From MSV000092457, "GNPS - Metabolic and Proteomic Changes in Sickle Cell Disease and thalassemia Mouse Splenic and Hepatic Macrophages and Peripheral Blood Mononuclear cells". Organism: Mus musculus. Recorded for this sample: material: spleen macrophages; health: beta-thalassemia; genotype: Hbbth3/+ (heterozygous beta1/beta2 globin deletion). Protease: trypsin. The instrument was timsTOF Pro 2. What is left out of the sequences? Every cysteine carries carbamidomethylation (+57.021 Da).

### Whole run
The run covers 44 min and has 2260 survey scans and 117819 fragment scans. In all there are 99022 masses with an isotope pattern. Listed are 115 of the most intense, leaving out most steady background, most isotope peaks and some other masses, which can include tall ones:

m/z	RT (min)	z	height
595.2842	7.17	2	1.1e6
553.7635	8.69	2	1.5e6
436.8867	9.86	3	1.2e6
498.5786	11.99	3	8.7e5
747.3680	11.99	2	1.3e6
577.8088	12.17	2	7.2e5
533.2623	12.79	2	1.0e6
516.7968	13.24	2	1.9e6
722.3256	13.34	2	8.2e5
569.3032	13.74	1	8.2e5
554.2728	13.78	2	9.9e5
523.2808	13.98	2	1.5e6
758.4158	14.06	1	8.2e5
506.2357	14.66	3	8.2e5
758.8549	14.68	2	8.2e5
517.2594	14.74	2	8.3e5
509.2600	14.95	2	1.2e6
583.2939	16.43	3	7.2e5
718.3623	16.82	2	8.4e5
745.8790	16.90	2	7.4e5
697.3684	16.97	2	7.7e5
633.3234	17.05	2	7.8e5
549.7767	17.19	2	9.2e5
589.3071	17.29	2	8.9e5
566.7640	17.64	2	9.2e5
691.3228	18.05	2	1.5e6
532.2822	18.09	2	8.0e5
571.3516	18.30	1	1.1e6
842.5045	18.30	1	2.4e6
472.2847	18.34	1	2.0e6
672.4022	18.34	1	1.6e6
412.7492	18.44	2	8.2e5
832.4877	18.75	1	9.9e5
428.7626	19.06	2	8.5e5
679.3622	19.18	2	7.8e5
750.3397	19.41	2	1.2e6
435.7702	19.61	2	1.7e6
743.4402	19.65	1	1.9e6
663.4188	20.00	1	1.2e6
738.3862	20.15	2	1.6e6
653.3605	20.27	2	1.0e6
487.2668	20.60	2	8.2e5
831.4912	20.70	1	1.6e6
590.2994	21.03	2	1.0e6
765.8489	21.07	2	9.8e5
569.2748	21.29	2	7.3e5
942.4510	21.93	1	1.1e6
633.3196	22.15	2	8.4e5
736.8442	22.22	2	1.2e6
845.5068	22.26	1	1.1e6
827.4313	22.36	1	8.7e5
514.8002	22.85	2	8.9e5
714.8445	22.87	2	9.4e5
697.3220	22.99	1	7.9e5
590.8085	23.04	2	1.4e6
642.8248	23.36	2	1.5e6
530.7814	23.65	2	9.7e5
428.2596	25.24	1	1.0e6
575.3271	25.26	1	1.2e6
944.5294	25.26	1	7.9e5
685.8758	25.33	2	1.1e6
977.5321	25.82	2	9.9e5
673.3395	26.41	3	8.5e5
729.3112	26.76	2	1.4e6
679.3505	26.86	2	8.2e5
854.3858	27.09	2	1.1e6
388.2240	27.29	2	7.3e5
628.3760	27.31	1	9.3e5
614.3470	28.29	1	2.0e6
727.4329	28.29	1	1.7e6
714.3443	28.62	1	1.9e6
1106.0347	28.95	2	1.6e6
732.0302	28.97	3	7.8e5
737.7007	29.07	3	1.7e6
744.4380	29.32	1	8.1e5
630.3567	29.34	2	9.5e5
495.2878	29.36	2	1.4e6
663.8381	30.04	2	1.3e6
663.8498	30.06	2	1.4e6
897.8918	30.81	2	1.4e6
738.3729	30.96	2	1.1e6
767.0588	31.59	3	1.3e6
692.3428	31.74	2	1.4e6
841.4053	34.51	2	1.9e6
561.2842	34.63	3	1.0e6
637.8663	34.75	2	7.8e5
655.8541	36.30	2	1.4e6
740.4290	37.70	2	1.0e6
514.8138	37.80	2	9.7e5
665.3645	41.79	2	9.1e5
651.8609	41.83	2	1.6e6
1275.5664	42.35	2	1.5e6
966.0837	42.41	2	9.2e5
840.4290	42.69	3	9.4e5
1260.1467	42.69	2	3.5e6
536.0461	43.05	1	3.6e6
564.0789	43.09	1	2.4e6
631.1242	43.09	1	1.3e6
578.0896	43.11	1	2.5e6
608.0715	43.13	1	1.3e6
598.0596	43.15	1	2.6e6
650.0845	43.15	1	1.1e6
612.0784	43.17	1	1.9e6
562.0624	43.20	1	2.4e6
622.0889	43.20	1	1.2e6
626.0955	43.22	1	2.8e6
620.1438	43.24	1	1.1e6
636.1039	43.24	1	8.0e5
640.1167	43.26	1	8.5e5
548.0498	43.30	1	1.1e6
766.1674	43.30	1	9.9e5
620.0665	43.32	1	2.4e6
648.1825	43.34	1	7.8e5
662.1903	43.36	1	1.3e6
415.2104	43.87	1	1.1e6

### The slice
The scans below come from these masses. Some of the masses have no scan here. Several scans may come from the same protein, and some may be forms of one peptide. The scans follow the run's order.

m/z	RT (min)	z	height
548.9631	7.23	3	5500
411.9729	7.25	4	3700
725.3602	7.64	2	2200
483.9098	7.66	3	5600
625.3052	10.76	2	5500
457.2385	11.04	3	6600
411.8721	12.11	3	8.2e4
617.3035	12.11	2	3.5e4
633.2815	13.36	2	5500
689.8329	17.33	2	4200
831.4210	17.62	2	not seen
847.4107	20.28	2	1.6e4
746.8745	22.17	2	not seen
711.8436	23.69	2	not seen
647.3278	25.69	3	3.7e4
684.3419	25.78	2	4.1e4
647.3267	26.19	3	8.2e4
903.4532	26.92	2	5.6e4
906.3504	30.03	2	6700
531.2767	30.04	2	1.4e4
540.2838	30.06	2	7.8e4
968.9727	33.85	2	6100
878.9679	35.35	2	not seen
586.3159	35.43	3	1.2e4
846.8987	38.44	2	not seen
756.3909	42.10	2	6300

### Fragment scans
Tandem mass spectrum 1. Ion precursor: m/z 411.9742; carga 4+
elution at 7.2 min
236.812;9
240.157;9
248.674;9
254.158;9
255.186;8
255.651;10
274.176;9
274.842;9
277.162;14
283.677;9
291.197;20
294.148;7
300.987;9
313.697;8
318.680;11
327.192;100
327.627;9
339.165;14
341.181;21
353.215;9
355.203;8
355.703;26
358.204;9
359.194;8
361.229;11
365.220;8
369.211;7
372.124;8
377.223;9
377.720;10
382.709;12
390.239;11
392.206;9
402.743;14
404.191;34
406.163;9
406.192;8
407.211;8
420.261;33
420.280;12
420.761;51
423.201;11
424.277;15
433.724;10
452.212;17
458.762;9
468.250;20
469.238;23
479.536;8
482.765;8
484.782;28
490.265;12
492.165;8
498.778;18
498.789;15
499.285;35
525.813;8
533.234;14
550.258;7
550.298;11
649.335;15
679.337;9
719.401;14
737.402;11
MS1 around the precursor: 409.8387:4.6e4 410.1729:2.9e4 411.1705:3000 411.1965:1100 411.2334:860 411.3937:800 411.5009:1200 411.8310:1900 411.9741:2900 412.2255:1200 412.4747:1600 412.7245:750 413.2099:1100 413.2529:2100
Assignment: RRKPDTIEVQQM(ox)K
Reliability: 90%
Peak assignments: y2 (294.148), y4 (550.258), y5 (649.335), b5++ (327.192), b6++ (377.720), b8++ (498.778), y3-CH4SO (358.204), y3-H2O (404.191), y4-NH3 (533.234), b3-NH3 (424.277), b5-NH3++ (318.680), b6-NH3 (737.402), b6-NH3++ (369.211), b8-NH3++ (490.265), internal-KPD (341.181)

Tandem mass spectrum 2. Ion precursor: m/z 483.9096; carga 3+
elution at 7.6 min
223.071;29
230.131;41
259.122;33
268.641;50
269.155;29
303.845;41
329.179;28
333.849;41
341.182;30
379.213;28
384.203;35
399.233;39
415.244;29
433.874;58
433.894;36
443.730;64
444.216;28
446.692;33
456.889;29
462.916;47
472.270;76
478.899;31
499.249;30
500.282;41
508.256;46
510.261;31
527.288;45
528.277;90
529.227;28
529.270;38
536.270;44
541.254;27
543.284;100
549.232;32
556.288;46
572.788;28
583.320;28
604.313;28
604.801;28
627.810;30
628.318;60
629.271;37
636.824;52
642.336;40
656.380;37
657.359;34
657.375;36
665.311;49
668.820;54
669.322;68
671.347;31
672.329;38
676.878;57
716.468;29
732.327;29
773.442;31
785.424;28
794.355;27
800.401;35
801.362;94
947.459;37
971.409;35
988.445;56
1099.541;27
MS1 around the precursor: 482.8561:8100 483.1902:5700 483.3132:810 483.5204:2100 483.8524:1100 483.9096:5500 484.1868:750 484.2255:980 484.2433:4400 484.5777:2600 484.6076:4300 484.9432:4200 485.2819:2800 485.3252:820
Assignment: IEREKEELM(ox)EK
Reliability: 99%
Peak assignments: y4 (536.270), y4++ (268.641), y5 (665.311), y6 (794.355), y9++ (604.313), y10++ (668.820), b3 (399.233), b4 (528.277), b5 (656.380), b6 (785.424), y10-CH4SO++ (636.824), b4-H2O (510.261), b6-H2O++ (384.203), a4 (500.282), y10++ isotope (669.322)

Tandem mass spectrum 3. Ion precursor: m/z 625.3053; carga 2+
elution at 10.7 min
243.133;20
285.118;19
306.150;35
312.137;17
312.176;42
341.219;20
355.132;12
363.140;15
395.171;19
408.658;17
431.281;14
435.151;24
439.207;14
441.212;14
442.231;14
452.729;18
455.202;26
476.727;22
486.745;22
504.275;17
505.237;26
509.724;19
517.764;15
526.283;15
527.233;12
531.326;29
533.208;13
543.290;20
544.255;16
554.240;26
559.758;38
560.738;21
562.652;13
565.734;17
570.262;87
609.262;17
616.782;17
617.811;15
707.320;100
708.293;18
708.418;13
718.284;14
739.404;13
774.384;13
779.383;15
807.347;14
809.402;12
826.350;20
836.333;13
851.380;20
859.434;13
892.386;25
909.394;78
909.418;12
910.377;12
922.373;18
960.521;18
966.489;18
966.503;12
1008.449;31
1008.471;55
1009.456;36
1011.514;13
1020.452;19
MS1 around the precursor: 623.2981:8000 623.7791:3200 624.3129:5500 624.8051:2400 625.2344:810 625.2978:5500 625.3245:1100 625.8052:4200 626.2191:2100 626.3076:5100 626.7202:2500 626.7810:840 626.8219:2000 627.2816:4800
Assignment: IQVW(ox)HEEHR
Reliability: 90%
Peak assignments: y2 (312.176), y3 (441.212), y4 (570.262), y5 (707.320), y6 (909.394), y6++ (455.202), y7 (1008.471), b3 (341.219), b4 (543.290), b6 (809.402), y6-NH3 (892.386), y8-H2O++ (559.758), precursor-NH3++ (616.782), internal-VW(ox)H (439.207), internal-HEEH (533.208)

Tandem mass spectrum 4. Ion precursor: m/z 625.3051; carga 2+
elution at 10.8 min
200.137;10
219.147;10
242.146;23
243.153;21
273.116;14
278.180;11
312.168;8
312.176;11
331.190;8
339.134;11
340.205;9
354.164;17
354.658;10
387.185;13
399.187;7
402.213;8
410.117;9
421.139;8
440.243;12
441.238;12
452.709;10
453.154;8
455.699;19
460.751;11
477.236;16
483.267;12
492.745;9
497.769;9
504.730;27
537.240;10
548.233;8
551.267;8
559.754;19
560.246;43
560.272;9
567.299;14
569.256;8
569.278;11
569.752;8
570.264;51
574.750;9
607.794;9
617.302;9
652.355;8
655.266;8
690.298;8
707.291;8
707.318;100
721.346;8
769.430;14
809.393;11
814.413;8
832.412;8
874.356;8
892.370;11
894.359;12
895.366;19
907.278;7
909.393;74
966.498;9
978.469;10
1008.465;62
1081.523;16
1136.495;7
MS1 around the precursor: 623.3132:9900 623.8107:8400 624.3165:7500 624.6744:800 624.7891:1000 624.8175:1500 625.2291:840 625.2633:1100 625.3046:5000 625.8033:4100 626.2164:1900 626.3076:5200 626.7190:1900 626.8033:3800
Same precursor as scan 3 and at about the same time. The peaks in common include scan 3's b6, y2, y4, y5, y6 and y7.
Assignment: IQVW(ox)HEEHR
Reliability: 75%
Peak assignments: y2 (312.176), y4 (570.264), y5 (707.318), y5++ (354.164), y6 (909.393), y7 (1008.465), y7++ (504.730), b2 (242.146), b6 (809.393), y5-NH3 (690.298), y6-NH3 (892.370), y8-H2O++ (559.754), y8-NH3++ (560.246)

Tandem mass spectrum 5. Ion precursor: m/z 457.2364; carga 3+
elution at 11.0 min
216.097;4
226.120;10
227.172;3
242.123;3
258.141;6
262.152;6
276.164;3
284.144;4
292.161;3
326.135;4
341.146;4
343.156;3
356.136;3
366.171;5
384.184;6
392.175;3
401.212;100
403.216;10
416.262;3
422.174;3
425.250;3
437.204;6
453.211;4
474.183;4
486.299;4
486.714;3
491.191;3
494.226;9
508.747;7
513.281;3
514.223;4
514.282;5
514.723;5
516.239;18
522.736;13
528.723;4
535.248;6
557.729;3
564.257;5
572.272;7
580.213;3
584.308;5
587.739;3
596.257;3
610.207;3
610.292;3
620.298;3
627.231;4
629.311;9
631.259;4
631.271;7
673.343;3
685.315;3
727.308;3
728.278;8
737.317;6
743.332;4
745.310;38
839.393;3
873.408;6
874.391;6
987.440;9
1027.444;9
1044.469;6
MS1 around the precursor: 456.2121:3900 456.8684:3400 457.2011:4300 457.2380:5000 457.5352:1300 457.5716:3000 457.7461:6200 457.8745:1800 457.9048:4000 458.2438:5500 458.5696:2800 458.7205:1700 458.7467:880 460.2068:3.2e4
Assignment: ILVGNKNDDPER
Reliability: 99%
Peak assignments: y3 (401.212), y4 (516.239), y5 (631.271), y6 (745.310), y7 (873.408), y7++ (437.204), y8 (987.440), y8++ (494.226), y9 (1044.469), y9++ (522.736), y10++ (572.272), b2 (227.172), y3-NH3 (384.184), y6-H2O (727.308), y6-NH3 (728.278), y9-NH3 (1027.444), y9-NH3++ (514.223), y11-NH3++ (620.298), y9-NH3++ isotope (514.723)

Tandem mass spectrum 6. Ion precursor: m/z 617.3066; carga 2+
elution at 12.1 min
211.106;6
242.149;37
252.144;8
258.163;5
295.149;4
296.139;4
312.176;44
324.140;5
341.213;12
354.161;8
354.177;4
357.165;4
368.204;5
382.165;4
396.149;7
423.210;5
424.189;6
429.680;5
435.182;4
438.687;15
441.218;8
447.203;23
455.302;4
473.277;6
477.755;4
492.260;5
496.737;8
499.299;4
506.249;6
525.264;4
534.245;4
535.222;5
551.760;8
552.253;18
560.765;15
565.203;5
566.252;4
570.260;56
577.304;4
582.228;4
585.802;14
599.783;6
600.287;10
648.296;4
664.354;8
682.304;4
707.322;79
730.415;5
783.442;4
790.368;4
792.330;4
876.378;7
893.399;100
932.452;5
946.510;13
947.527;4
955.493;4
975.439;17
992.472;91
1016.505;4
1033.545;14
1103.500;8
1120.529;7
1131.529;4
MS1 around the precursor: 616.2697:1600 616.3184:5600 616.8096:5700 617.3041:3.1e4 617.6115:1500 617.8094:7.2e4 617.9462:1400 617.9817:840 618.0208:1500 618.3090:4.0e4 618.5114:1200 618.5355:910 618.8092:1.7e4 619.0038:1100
Relative to scan 3, this peptide measures about 16.00 Da lighter. Shared peaks include scan 3's b3, y2, y3, y4 and y5. Moved by the same mass, divided by the ion's charge: scan 3's y6 to 893.399, y6++ to 447.203, y7 to 992.472.
Assignment: IQVWHEEHR
Reliability: 99%
Peak assignments: y2 (312.176), y3 (441.218), y4 (570.260), y5 (707.322), y5++ (354.161), y6 (893.399), y6++ (447.203), y7 (992.472), y7++ (496.737), y8 (1120.529), y8++ (560.765), b2 (242.149), b3 (341.213), b5 (664.354), y2-NH3 (295.149), y3-H2O (423.210), y3-NH3 (424.189), y4-H2O (552.253), y6-NH3 (876.378), y6-NH3++ (438.687), y7-NH3 (975.439), y8-NH3 (1103.500), y8-H2O++ (551.760), internal-HEE (396.149), internal-WHEE (582.228)

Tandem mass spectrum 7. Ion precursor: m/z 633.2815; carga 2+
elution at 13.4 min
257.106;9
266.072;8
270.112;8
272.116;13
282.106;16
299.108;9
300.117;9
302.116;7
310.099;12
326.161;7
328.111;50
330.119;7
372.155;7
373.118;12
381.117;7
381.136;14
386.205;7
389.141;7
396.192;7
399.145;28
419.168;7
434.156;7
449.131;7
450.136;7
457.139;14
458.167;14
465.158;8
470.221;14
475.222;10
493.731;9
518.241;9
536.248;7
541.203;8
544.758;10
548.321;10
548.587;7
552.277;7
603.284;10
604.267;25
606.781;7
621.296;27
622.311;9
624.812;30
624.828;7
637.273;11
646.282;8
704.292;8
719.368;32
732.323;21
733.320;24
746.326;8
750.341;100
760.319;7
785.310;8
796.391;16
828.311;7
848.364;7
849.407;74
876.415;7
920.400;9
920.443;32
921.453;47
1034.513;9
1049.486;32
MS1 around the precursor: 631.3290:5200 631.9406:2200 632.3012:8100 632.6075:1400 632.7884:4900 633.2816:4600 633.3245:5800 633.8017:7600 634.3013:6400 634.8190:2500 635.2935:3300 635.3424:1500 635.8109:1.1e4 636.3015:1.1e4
Assignment: ESEAVEW(diox)QQK
Reliability: 90%
Peak assignments: y4 (621.296), y5 (750.341), y6 (849.407), y7 (920.443), y8 (1049.486), y3-NH3 (386.205), y4-H2O (603.284), y4-NH3 (604.267), y5-H2O (732.323), b3-H2O (328.111), b4-H2O (399.145)

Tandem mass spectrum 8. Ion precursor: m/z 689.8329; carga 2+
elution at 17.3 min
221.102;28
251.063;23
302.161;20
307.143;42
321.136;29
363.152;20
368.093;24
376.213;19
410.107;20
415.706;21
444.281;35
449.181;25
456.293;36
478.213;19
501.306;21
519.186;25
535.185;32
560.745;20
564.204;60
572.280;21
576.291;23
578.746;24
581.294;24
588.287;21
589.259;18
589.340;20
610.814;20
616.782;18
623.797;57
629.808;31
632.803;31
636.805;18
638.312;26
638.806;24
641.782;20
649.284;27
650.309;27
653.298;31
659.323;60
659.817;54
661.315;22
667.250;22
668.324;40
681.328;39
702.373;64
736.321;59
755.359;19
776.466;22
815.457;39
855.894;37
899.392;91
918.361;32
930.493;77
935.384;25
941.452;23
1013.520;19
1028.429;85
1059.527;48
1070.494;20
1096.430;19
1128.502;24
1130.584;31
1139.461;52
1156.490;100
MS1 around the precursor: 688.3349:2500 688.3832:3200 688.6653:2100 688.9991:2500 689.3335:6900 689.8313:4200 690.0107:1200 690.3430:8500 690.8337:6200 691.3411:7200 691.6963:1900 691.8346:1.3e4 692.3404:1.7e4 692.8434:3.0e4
Assignment: (pyro)-QHAEDLNSGPLSK
Reliability: 99%
Peak assignments: y4 (444.281), y5 (501.306), y7 (702.373), y8 (815.457), y9 (930.493), y10 (1059.527), y11 (1130.584), b4 (449.181), b5 (564.204), b9 (935.384), b12++ (616.782), b9-NH3 (918.361), b11-NH3 (1128.502), a2 (221.102), precursor-NH3++ (681.328)

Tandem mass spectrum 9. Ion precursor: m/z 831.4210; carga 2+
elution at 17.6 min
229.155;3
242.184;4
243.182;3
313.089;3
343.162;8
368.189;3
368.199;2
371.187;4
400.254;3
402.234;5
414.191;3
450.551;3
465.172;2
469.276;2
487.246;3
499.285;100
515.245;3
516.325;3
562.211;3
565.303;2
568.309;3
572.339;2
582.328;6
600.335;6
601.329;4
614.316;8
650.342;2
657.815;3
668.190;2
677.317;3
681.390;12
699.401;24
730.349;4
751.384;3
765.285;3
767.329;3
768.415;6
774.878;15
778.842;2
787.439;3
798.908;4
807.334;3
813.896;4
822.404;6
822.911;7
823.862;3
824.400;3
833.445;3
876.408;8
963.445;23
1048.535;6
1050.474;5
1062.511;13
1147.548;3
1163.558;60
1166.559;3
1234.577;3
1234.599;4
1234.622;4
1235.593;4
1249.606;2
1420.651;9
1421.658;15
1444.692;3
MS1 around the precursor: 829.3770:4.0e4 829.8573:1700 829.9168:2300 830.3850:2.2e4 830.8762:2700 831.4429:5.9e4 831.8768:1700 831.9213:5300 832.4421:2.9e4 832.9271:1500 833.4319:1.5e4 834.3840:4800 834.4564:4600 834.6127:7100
Assignment: LKGEATVSFDDPPSAK
Reliability: 99%
Peak assignments: y4 (402.234), y6 (614.316), y8 (876.408), y9 (963.445), y10 (1062.511), y12 (1234.599), y14 (1420.651), y15++ (774.878), b2 (242.184), b5 (499.285), b6 (600.335), b7 (699.401), b10 (1048.535), b11 (1163.558), b14 (1444.692), b6-H2O (582.328), b7-H2O (681.390), b8-H2O (768.415), a6 (572.339), precursor-NH3++ (822.911), y12 isotope (1235.593), y14 isotope (1421.658)

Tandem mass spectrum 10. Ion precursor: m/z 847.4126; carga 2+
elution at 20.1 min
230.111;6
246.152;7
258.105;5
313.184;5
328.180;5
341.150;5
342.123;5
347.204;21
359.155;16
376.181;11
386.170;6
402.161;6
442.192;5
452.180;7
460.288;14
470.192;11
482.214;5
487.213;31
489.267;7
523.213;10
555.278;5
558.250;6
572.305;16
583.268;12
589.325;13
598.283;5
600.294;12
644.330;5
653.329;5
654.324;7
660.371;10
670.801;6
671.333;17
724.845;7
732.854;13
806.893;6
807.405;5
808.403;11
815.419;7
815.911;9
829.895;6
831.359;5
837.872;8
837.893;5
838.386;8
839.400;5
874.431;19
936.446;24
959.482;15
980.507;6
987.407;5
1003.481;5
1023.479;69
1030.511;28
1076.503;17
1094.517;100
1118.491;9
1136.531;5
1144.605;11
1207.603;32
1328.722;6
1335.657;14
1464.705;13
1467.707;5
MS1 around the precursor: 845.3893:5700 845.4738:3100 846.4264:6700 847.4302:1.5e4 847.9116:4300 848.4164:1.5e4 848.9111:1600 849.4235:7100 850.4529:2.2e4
Assignment: TQEQLASEM(ox)AELTAR
Reliability: 99%
Peak assignments: y2 (246.152), y3 (347.204), y4 (460.288), y5 (589.325), y6 (660.371), y7 (807.405), y8 (936.446), y9 (1023.479), y10 (1094.517), y11 (1207.603), y12 (1335.657), y13 (1464.705), y13++ (732.854), b2 (230.111), b3 (359.155), b4 (487.213), b5 (600.294), b6 (671.333), y5-NH3 (572.305), y9-CH4SO (959.482), y10-CH4SO (1030.511), y10-H2O (1076.503), b3-H2O (341.150), b3-NH3 (342.123), b4-NH3 (470.192), b5-NH3 (583.268), b6-H2O (653.329), precursor-H2O++ (838.386), internal-QEQ (386.170)

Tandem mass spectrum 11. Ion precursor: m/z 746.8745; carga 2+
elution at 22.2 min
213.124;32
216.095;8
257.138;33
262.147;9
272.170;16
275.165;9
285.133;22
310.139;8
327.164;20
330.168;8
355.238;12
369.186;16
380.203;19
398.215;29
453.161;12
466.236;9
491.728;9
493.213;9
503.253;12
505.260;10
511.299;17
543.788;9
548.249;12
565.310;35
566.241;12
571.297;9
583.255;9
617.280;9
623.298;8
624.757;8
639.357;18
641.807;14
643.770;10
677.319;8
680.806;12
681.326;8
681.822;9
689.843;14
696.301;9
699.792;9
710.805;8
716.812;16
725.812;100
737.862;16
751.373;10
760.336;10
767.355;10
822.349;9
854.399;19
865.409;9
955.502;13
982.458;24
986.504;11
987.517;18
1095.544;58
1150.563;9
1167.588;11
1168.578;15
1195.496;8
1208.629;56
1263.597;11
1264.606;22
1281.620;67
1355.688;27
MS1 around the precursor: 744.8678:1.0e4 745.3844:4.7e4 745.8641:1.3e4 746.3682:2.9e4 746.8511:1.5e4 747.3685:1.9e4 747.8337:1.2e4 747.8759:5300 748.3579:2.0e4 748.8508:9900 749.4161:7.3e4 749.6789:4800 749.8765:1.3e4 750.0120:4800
Assignment: HFIIQSSDNLYR
Reliability: 99%
Peak assignments: y4 (565.310), y6 (767.355), y7 (854.399), y8 (982.458), y8++ (491.728), y9 (1095.544), y10 (1208.629), y11 (1355.688), b2 (285.133), b3 (398.215), b4 (511.299), b5 (639.357), b3-H2O (380.203), a2 (257.138), precursor-H2O++ (737.862)

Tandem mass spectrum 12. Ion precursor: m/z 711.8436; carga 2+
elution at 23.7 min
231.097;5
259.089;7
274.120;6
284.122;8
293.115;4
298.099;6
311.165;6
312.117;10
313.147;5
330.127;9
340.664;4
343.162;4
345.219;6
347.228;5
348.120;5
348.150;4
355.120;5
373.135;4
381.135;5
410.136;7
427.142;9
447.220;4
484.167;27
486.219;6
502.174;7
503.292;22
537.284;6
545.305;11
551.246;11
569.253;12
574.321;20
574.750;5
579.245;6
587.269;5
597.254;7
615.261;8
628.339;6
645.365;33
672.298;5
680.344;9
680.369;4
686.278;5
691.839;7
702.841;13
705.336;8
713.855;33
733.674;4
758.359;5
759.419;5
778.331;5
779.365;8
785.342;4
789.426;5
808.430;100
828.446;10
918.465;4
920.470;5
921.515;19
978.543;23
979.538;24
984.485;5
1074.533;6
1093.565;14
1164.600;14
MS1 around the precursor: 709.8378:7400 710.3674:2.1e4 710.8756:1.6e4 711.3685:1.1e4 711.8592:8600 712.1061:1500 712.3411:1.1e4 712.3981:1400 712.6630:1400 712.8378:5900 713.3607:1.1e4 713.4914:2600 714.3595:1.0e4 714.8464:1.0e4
Assignment: EEADGIYAASAGLR
Reliability: 99%
Peak assignments: y3 (345.219), y5 (503.292), y6 (574.321), y7 (645.365), y8 (808.430), y9 (921.515), y10 (978.543), y11 (1093.565), y12 (1164.600), b2 (259.089), b3 (330.127), b5 (502.174), b6 (615.261), b7 (778.331), y7-NH3 (628.339), b3-H2O (312.117), b4-H2O (427.142), b5-H2O (484.167), b6-H2O (597.254), a2 (231.097), a6 (587.269), precursor-H2O++ (702.841), internal-EADG (373.135), y10 isotope (979.538)

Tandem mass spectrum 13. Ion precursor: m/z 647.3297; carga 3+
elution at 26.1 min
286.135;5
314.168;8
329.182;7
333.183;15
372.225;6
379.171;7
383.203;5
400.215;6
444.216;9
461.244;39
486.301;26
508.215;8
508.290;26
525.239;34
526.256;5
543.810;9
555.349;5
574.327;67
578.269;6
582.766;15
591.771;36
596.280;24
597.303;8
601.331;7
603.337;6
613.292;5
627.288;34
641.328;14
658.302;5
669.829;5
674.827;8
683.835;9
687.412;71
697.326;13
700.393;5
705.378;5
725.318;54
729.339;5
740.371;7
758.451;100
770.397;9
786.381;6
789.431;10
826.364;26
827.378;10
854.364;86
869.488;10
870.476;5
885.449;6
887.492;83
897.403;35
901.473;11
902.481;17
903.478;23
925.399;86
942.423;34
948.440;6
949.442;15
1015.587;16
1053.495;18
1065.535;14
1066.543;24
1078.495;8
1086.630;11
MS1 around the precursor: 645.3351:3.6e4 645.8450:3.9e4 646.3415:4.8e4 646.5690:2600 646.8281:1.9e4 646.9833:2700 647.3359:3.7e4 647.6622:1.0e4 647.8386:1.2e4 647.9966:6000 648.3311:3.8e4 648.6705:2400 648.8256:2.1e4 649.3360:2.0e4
Assignment: (pyro)-ERQEAEEAKEALLQASR
Reliability: 65%
Peak assignments: y3 (333.183), y4 (461.244), y5 (574.327), y6 (687.412), y7 (758.451), y8 (887.492), y9 (1015.587), y9++ (508.290), y10 (1086.630), y10++ (543.810), b4 (525.239), b5 (596.280), b6 (725.318), b7 (854.364), b8 (925.399), b9 (1053.495), b10++ (591.771), b11++ (627.288), b12++ (683.835), b13++ (740.371), y4-NH3 (444.216), y8-H2O (869.488), y8-NH3 (870.476), b3-NH3 (379.171), b4-NH3 (508.215), b5-H2O (578.269), b10-H2O++ (582.766), b12-H2O++ (674.827), a6 (697.326), a7 (826.364), a8 (897.403), precursor-H2O+++ (641.328), internal-EAL (314.168), internal-EAK (329.182), internal-AKEA (400.215)

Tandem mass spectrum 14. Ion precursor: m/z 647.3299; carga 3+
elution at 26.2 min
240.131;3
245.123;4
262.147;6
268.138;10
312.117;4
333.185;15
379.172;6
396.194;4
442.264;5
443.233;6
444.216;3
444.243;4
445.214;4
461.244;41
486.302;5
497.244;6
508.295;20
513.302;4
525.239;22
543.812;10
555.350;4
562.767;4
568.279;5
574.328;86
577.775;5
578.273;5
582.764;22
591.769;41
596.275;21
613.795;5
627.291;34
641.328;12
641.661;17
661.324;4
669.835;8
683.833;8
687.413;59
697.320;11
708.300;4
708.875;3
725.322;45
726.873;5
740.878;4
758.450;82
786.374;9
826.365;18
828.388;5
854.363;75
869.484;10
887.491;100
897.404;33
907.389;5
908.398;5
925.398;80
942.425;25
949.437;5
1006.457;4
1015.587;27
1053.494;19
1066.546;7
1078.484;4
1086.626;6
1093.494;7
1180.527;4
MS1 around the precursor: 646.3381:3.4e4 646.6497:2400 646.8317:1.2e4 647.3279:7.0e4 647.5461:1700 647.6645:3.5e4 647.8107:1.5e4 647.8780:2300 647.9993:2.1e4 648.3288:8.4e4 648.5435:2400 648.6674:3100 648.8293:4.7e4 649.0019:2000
Assignment: (pyro)-ERQEAEEAKEALLQASR
Reliability: 65%
Peak assignments: y2 (262.147), y3 (333.185), y4 (461.244), y5 (574.328), y6 (687.413), y7 (758.450), y8 (887.491), y8++ (444.243), y9 (1015.587), y9++ (508.295), y10 (1086.626), y10++ (543.812), b2 (268.138), b3 (396.194), b4 (525.239), b5 (596.275), b6 (725.322), b7 (854.363), b8 (925.398), b9 (1053.494), b10++ (591.769), b11++ (627.291), b12++ (683.833), y2-NH3 (245.123), y4-H2O (443.233), y4-NH3 (444.216), y8-H2O (869.484), b3-NH3 (379.172), b5-H2O (578.273), b6-NH3 (708.300), b8-H2O (907.389), b10-H2O++ (582.764), a4 (497.244), a5 (568.279), a6 (697.320), a7 (826.365), a8 (897.404), precursor-H2O+++ (641.328), precursor-NH3+++ (641.661), internal-KEAL (442.264), b8-H2O isotope (908.398)

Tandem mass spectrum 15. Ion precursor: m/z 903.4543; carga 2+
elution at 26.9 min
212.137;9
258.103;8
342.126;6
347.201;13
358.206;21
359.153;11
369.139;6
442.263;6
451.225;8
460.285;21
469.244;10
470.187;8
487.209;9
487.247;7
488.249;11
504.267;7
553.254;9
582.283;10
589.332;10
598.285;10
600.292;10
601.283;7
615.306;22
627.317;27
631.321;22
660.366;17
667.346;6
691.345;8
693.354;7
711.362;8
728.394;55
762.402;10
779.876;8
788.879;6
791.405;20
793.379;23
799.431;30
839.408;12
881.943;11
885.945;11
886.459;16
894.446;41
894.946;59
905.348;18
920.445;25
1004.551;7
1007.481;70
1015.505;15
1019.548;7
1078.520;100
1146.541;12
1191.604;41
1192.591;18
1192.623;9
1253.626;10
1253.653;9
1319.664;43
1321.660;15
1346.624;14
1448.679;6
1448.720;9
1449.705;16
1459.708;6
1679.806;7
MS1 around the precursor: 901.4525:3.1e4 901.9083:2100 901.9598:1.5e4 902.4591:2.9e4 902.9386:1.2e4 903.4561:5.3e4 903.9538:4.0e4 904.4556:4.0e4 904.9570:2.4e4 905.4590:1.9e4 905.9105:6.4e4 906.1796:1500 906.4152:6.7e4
Compared with scan 10, the neutral mass is about 112.08 Da heavier. The peaks in common include that scan's y3, y4, y5 and y6. Moved by the same mass, divided by the ion's charge: that scan's y11 to 1319.664 (y12 here), y13++ to 788.879 (y14++ here).
Assignment: KTQEQLASEMAELTAR
Reliability: 99%
Peak assignments: y3 (347.201), y4 (460.285), y5 (589.332), y6 (660.366), y7 (791.405), y8 (920.445), y9 (1007.481), y10 (1078.520), y11 (1191.604), y12 (1319.664), y13 (1448.720), y14++ (788.879), y15++ (839.408), b3 (358.206), b4 (487.247), b5 (615.306), b6 (728.394), b7 (799.431), b8 (886.459), b9 (1015.505), b10 (1146.541), b12 (1346.624), b13 (1459.708), y14-H2O++ (779.876), b2-H2O (212.137), b4-H2O (469.244), b5-NH3 (598.285), b6-NH3 (711.362), b11-H2O++ (600.292), precursor-H2O++ (894.446), precursor-NH3++ (894.946), internal-TQE (359.153)

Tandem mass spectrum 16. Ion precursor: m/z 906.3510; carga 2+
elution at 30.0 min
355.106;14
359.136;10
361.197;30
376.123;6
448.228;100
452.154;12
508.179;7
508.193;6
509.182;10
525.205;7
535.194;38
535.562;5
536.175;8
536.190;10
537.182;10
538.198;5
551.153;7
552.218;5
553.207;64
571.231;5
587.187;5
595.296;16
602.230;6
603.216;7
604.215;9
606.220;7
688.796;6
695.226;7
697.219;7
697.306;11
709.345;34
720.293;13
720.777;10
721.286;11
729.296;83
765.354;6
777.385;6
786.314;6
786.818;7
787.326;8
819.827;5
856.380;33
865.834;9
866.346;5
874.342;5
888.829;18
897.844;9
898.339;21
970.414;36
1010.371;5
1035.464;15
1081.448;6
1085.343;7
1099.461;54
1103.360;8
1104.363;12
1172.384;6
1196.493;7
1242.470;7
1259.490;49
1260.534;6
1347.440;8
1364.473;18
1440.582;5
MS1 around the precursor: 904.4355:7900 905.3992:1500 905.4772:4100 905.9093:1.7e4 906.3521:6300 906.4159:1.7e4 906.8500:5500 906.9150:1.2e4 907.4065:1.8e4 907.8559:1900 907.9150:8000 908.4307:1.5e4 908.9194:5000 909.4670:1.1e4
Assignment: CPN(-nh3)PTCENM(ox)NFSWR
Reliability: 70%
Peak assignments: y2 (361.197), y3 (448.228), y4 (595.296), y5 (709.345), y6 (856.380), y7 (970.414), y8 (1099.461), y9 (1259.490), y11++ (729.296), b3 (355.106), b4 (452.154), b5 (553.207), b9 (1103.360), b11 (1364.473), y8-CH4SO (1035.464), y8-H2O (1081.448), y9-NH3 (1242.470), y11-NH3 (1440.582), y11-H2O++ (720.293), y11-NH3++ (720.777), b5-H2O (535.194), b5-NH3 (536.175), b6-H2O (695.226), b9-H2O (1085.343), b11-NH3 (1347.440), precursor-NH3++ (897.844), internal-PTC (359.136)

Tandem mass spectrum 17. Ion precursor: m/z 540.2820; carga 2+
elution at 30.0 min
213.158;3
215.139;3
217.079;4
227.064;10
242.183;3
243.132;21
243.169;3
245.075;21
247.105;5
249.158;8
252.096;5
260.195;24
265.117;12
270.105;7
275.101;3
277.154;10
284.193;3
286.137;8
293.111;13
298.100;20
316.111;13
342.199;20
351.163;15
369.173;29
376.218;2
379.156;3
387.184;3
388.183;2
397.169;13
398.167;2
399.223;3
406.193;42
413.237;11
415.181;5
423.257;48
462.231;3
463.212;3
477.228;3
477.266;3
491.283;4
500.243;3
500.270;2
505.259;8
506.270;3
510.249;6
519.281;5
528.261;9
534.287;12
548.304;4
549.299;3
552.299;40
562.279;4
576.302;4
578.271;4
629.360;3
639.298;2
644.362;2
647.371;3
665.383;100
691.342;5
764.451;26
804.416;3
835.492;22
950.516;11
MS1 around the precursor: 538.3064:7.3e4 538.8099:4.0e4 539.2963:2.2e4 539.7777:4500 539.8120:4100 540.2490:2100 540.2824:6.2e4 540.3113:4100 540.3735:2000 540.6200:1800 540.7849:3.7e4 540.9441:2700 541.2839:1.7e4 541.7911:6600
Assignment: EDAVLEYLK
Reliability: 99%
Peak assignments: y2 (260.195), y3 (423.257), y4 (552.299), y5 (665.383), y6 (764.451), y7 (835.492), y8 (950.516), b2 (245.075), b3 (316.111), b4 (415.181), b5 (528.261), y2-H2O (242.183), y2-NH3 (243.169), y4-H2O (534.287), y5-H2O (647.371), b2-H2O (227.064), b3-H2O (298.100), b4-H2O (397.169), b5-H2O (510.249), b6-H2O (639.298), a2 (217.079), a4 (387.184), a5 (500.270), internal-VL (213.158), internal-LE-CO (215.139), internal-LE (243.132), internal-YL-CO (249.158), internal-EY-CO (265.117), internal-EY-H2O (275.101), internal-YL (277.154), internal-AVL (284.193), internal-DAV (286.137), internal-EY (293.111), internal-VLE (342.199), internal-LEY-H2O (388.183), internal-DAVL (399.223), internal-LEY (406.193), internal-AVLE (413.237), internal-VLEY (505.259), internal-LEYL (519.281)

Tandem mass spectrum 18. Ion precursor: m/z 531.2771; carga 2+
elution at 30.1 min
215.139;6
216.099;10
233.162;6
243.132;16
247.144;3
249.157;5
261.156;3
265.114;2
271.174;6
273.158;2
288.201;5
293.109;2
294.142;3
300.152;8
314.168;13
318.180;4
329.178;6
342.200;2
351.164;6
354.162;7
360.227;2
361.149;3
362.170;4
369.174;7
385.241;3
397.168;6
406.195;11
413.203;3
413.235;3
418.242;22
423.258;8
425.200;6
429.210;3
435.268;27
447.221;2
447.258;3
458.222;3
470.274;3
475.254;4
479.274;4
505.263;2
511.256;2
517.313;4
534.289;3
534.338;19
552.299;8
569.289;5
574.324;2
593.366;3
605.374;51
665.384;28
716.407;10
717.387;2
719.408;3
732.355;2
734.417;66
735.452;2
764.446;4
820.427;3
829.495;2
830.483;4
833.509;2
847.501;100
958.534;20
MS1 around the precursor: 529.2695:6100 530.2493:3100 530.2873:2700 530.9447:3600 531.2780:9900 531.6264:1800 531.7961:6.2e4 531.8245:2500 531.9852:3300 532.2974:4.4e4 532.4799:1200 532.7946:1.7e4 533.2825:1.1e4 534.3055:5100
Assignment: (pyro)-EDAVLEYLK
Reliability: 40%
Peak assignments: y3 (423.258), y4 (552.299), y5 (665.384), y6 (764.446), y7++ (418.242), b4 (397.168), y4-H2O (534.289), a4 (369.174)

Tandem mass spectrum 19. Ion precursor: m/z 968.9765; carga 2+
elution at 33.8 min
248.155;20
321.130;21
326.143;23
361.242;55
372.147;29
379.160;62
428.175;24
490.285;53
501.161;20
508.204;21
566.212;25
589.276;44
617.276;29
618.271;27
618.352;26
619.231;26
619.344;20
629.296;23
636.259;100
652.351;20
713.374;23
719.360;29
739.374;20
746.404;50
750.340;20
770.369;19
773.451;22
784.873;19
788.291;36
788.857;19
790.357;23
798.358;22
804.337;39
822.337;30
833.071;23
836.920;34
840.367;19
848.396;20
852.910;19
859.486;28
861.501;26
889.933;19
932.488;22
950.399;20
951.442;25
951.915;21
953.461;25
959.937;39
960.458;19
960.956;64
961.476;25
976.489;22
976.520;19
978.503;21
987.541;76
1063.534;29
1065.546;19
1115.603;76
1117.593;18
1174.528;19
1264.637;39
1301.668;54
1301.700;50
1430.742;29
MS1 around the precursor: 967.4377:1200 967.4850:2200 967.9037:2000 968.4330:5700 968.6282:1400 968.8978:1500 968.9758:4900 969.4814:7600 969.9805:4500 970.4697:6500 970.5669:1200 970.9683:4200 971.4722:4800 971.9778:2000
Assignment: TYNEQWQQLQQELTK
Reliability: 99%
Peak assignments: y3 (361.242), y4 (490.285), y5 (618.352), y6 (746.404), y7 (859.486), y8 (987.541), y9 (1115.603), y10 (1301.700), y13++ (836.920), b3 (379.160), b4 (508.204), b5 (636.259), b6 (822.337), b7 (950.399), b5-NH3 (619.231), b6-H2O (804.337), b9-NH3 (1174.528), precursor-NH3++ (960.458), internal-NEQ (372.147)

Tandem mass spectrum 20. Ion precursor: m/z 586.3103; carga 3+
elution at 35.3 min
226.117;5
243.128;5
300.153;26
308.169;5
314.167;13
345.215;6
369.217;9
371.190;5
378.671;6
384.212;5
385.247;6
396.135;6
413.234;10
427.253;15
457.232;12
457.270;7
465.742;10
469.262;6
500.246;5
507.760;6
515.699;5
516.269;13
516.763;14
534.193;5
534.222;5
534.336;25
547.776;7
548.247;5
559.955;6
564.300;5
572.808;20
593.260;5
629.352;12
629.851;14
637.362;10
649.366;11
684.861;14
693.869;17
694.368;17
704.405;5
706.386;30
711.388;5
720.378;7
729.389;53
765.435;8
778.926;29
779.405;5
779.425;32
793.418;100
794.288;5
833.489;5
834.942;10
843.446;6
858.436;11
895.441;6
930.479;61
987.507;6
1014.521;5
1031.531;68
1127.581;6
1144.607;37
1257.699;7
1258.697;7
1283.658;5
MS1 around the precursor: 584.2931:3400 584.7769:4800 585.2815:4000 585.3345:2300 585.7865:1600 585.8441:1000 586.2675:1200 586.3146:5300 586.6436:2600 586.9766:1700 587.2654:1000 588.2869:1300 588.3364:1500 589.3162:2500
Assignment: AEVAELLTHSGDFLVR
Reliability: 99%
Peak assignments: y4 (534.336), y5 (649.366), y6 (706.386), y7 (793.418), y8 (930.479), y8++ (465.742), y9 (1031.531), y9++ (516.269), y10 (1144.607), y10++ (572.808), y11 (1257.699), y11++ (629.352), y12++ (693.869), y13++ (729.389), y14++ (778.926), y15++ (843.446), b3 (300.153), b4 (371.190), y8-NH3++ (457.232), y9-NH3++ (507.760), y10-NH3 (1127.581), y10-NH3++ (564.300), y12-H2O++ (684.861), y13-H2O++ (720.378), y15-NH3++ (834.942), internal-AELL (427.253), y11++ isotope (629.851), y12++ isotope (694.368), y14++ isotope (779.425), y11 isotope (1258.697)

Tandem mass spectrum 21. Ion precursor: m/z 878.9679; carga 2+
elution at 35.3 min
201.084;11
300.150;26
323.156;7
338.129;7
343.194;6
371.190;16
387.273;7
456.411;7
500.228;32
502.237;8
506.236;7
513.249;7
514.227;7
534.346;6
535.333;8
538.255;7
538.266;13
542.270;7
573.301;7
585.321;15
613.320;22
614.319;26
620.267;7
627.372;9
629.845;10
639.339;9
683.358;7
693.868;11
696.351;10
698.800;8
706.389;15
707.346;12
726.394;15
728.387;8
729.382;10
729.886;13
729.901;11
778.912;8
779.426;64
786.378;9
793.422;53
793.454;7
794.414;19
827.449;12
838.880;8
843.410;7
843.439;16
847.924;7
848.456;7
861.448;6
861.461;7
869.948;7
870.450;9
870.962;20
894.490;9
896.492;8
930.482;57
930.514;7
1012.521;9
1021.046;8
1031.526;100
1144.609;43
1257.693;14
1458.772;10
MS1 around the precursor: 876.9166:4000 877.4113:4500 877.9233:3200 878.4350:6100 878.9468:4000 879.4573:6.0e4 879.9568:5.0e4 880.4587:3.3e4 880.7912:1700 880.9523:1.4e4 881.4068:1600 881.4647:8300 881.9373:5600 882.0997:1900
The same neutral mass as scan 20, at another charge and at about the same time. Recurring here: scan 20's y8, y9, y10, y11, y12++, y13++, y14++ and y15++.
Assignment: AEVAELLTHSGDFLVR
Reliability: 99%
Peak assignments: y3 (387.273), y4 (534.346), y6 (706.389), y7 (793.422), y8 (930.482), y9 (1031.526), y10 (1144.609), y11 (1257.693), y12++ (693.868), y13++ (729.382), y14++ (778.912), y15++ (843.439), b2 (201.084), b3 (300.150), b4 (371.190), b5 (500.228), b6 (613.320), b7 (726.394), b8 (827.449), a6 (585.321), precursor-H2O++ (869.948), precursor-NH3++ (870.450), y13++ isotope (729.886)

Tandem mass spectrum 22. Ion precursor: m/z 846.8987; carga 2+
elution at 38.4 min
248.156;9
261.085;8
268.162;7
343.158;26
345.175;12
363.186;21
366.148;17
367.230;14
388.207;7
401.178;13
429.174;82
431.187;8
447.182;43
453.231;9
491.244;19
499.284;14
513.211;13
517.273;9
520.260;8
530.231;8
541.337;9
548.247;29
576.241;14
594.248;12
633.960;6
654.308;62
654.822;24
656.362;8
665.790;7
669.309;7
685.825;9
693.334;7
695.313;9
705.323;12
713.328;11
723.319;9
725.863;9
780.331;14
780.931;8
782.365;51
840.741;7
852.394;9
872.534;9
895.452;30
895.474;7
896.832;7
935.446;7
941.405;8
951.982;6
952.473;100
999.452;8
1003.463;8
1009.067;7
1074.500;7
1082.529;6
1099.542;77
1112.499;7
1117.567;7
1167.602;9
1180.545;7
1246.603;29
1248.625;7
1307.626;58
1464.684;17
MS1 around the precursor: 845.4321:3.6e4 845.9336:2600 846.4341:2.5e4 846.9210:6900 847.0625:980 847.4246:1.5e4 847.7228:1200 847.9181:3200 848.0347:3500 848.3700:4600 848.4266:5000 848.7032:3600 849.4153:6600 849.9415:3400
Assignment: EVW(diox)FFGLQYQDTK
Reliability: 90%
Peak assignments: y2 (248.156), y3 (363.186), y4 (491.244), y5 (654.308), y6 (782.365), y7 (895.452), y8 (952.473), y9 (1099.542), y10 (1246.603), y11 (1464.684), b3 (447.182), b4 (594.248), y3-H2O (345.175), y8-NH3 (935.446), y9-NH3 (1082.529), b3-H2O (429.174), b4-H2O (576.241), b5-H2O (723.319), b6-H2O (780.331), internal-W(diox)FF (513.211)

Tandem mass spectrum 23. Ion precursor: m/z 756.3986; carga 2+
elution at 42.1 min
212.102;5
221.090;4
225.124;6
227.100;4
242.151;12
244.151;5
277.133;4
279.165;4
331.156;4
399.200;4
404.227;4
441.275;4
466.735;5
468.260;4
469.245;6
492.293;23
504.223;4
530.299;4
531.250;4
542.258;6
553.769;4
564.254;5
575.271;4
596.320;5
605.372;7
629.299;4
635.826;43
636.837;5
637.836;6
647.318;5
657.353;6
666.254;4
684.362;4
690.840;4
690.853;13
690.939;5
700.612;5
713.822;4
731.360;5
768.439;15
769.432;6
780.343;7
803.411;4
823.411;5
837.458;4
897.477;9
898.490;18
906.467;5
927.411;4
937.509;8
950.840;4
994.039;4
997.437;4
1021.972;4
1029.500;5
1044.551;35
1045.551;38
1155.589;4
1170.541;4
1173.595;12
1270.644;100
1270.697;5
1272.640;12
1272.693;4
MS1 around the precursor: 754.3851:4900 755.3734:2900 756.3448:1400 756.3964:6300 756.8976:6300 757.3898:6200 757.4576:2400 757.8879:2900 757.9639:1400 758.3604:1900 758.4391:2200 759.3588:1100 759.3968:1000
Assignment: IQPEFEYLGFLR
Reliability: 99%
Peak assignments: y4 (492.293), y5 (605.372), y6 (768.439), y7 (897.477), y8 (1044.551), y9 (1173.595), y10 (1270.644), y10++ (635.826), b2 (242.151), y9-H2O (1155.589), y11-H2O++ (690.853), b2-NH3 (225.124), internal-PE (227.100), y8 isotope (1045.551)

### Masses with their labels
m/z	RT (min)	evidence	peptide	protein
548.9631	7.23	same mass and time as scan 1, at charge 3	RRKPDTIEVQQM(ox)K	Msn (or a close relative)
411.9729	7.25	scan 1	RRKPDTIEVQQM(ox)K	Msn (or a close relative)
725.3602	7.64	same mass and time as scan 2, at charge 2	IEREKEELM(ox)EK	Msn
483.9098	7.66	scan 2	IEREKEELM(ox)EK	Msn
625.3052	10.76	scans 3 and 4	IQVW(ox)HEEHR	Msn
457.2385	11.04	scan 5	ILVGNKNDDPER	Rab35
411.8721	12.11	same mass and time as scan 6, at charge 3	IQVWHEEHR	Msn
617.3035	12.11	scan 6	IQVWHEEHR	Msn
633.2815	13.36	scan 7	ESEAVEW(diox)QQK	Msn
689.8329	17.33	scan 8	(pyro)-QHAEDLNSGPLSK	Fes
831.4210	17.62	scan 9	LKGEATVSFDDPPSAK	Fus
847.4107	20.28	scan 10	TQEQLASEM(ox)AELTAR	Msn
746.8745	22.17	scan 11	HFIIQSSDNLYR	Fes
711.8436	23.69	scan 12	EEADGIYAASAGLR	Fes
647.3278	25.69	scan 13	(pyro)-ERQEAEEAKEALLQASR (uncertain)	Msn, if the peptide is right
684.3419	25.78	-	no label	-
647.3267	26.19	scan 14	(pyro)-ERQEAEEAKEALLQASR (uncertain)	Msn, if the peptide is right
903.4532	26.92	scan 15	KTQEQLASEMAELTAR	Msn
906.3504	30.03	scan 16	CPN(-nh3)PTCENM(ox)NFSWR (uncertain)	Fus, if the peptide is right
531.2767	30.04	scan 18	(pyro)-EDAVLEYLK (only a guess)	Msn, if the peptide is right
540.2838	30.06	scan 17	EDAVLEYLK	Msn
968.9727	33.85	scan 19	TYNEQWQQLQQELTK	Fes
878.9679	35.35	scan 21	AEVAELLTHSGDFLVR	Fes
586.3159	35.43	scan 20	AEVAELLTHSGDFLVR	Fes
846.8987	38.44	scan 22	EVW(diox)FFGLQYQDTK	Msn
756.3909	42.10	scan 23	IQPEFEYLGFLR	Fes

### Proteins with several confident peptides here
- Scans 1, 2, 3, 6, 7, 10, 15, 17 and 22: 8 peptides of Moesin (Msn, P26041). These scans cover residues 41-53, 172-180, 185-193, 294-306, 340-350, 412-427 and 439-448 of its 577 residues. 1 of the peptides could also come from a close relative. Scans 4, 13, 14 and 18 may belong here too.
- Scans 8, 11, 12, 19, 20, 21 and 23: 6 peptides of Tyrosine-protein kinase Fes/Fps (Fes, P16879). These scans cover residues 89-101, 115-129, 255-266, 468-483, 503-514 and 707-720 of its 822 residues.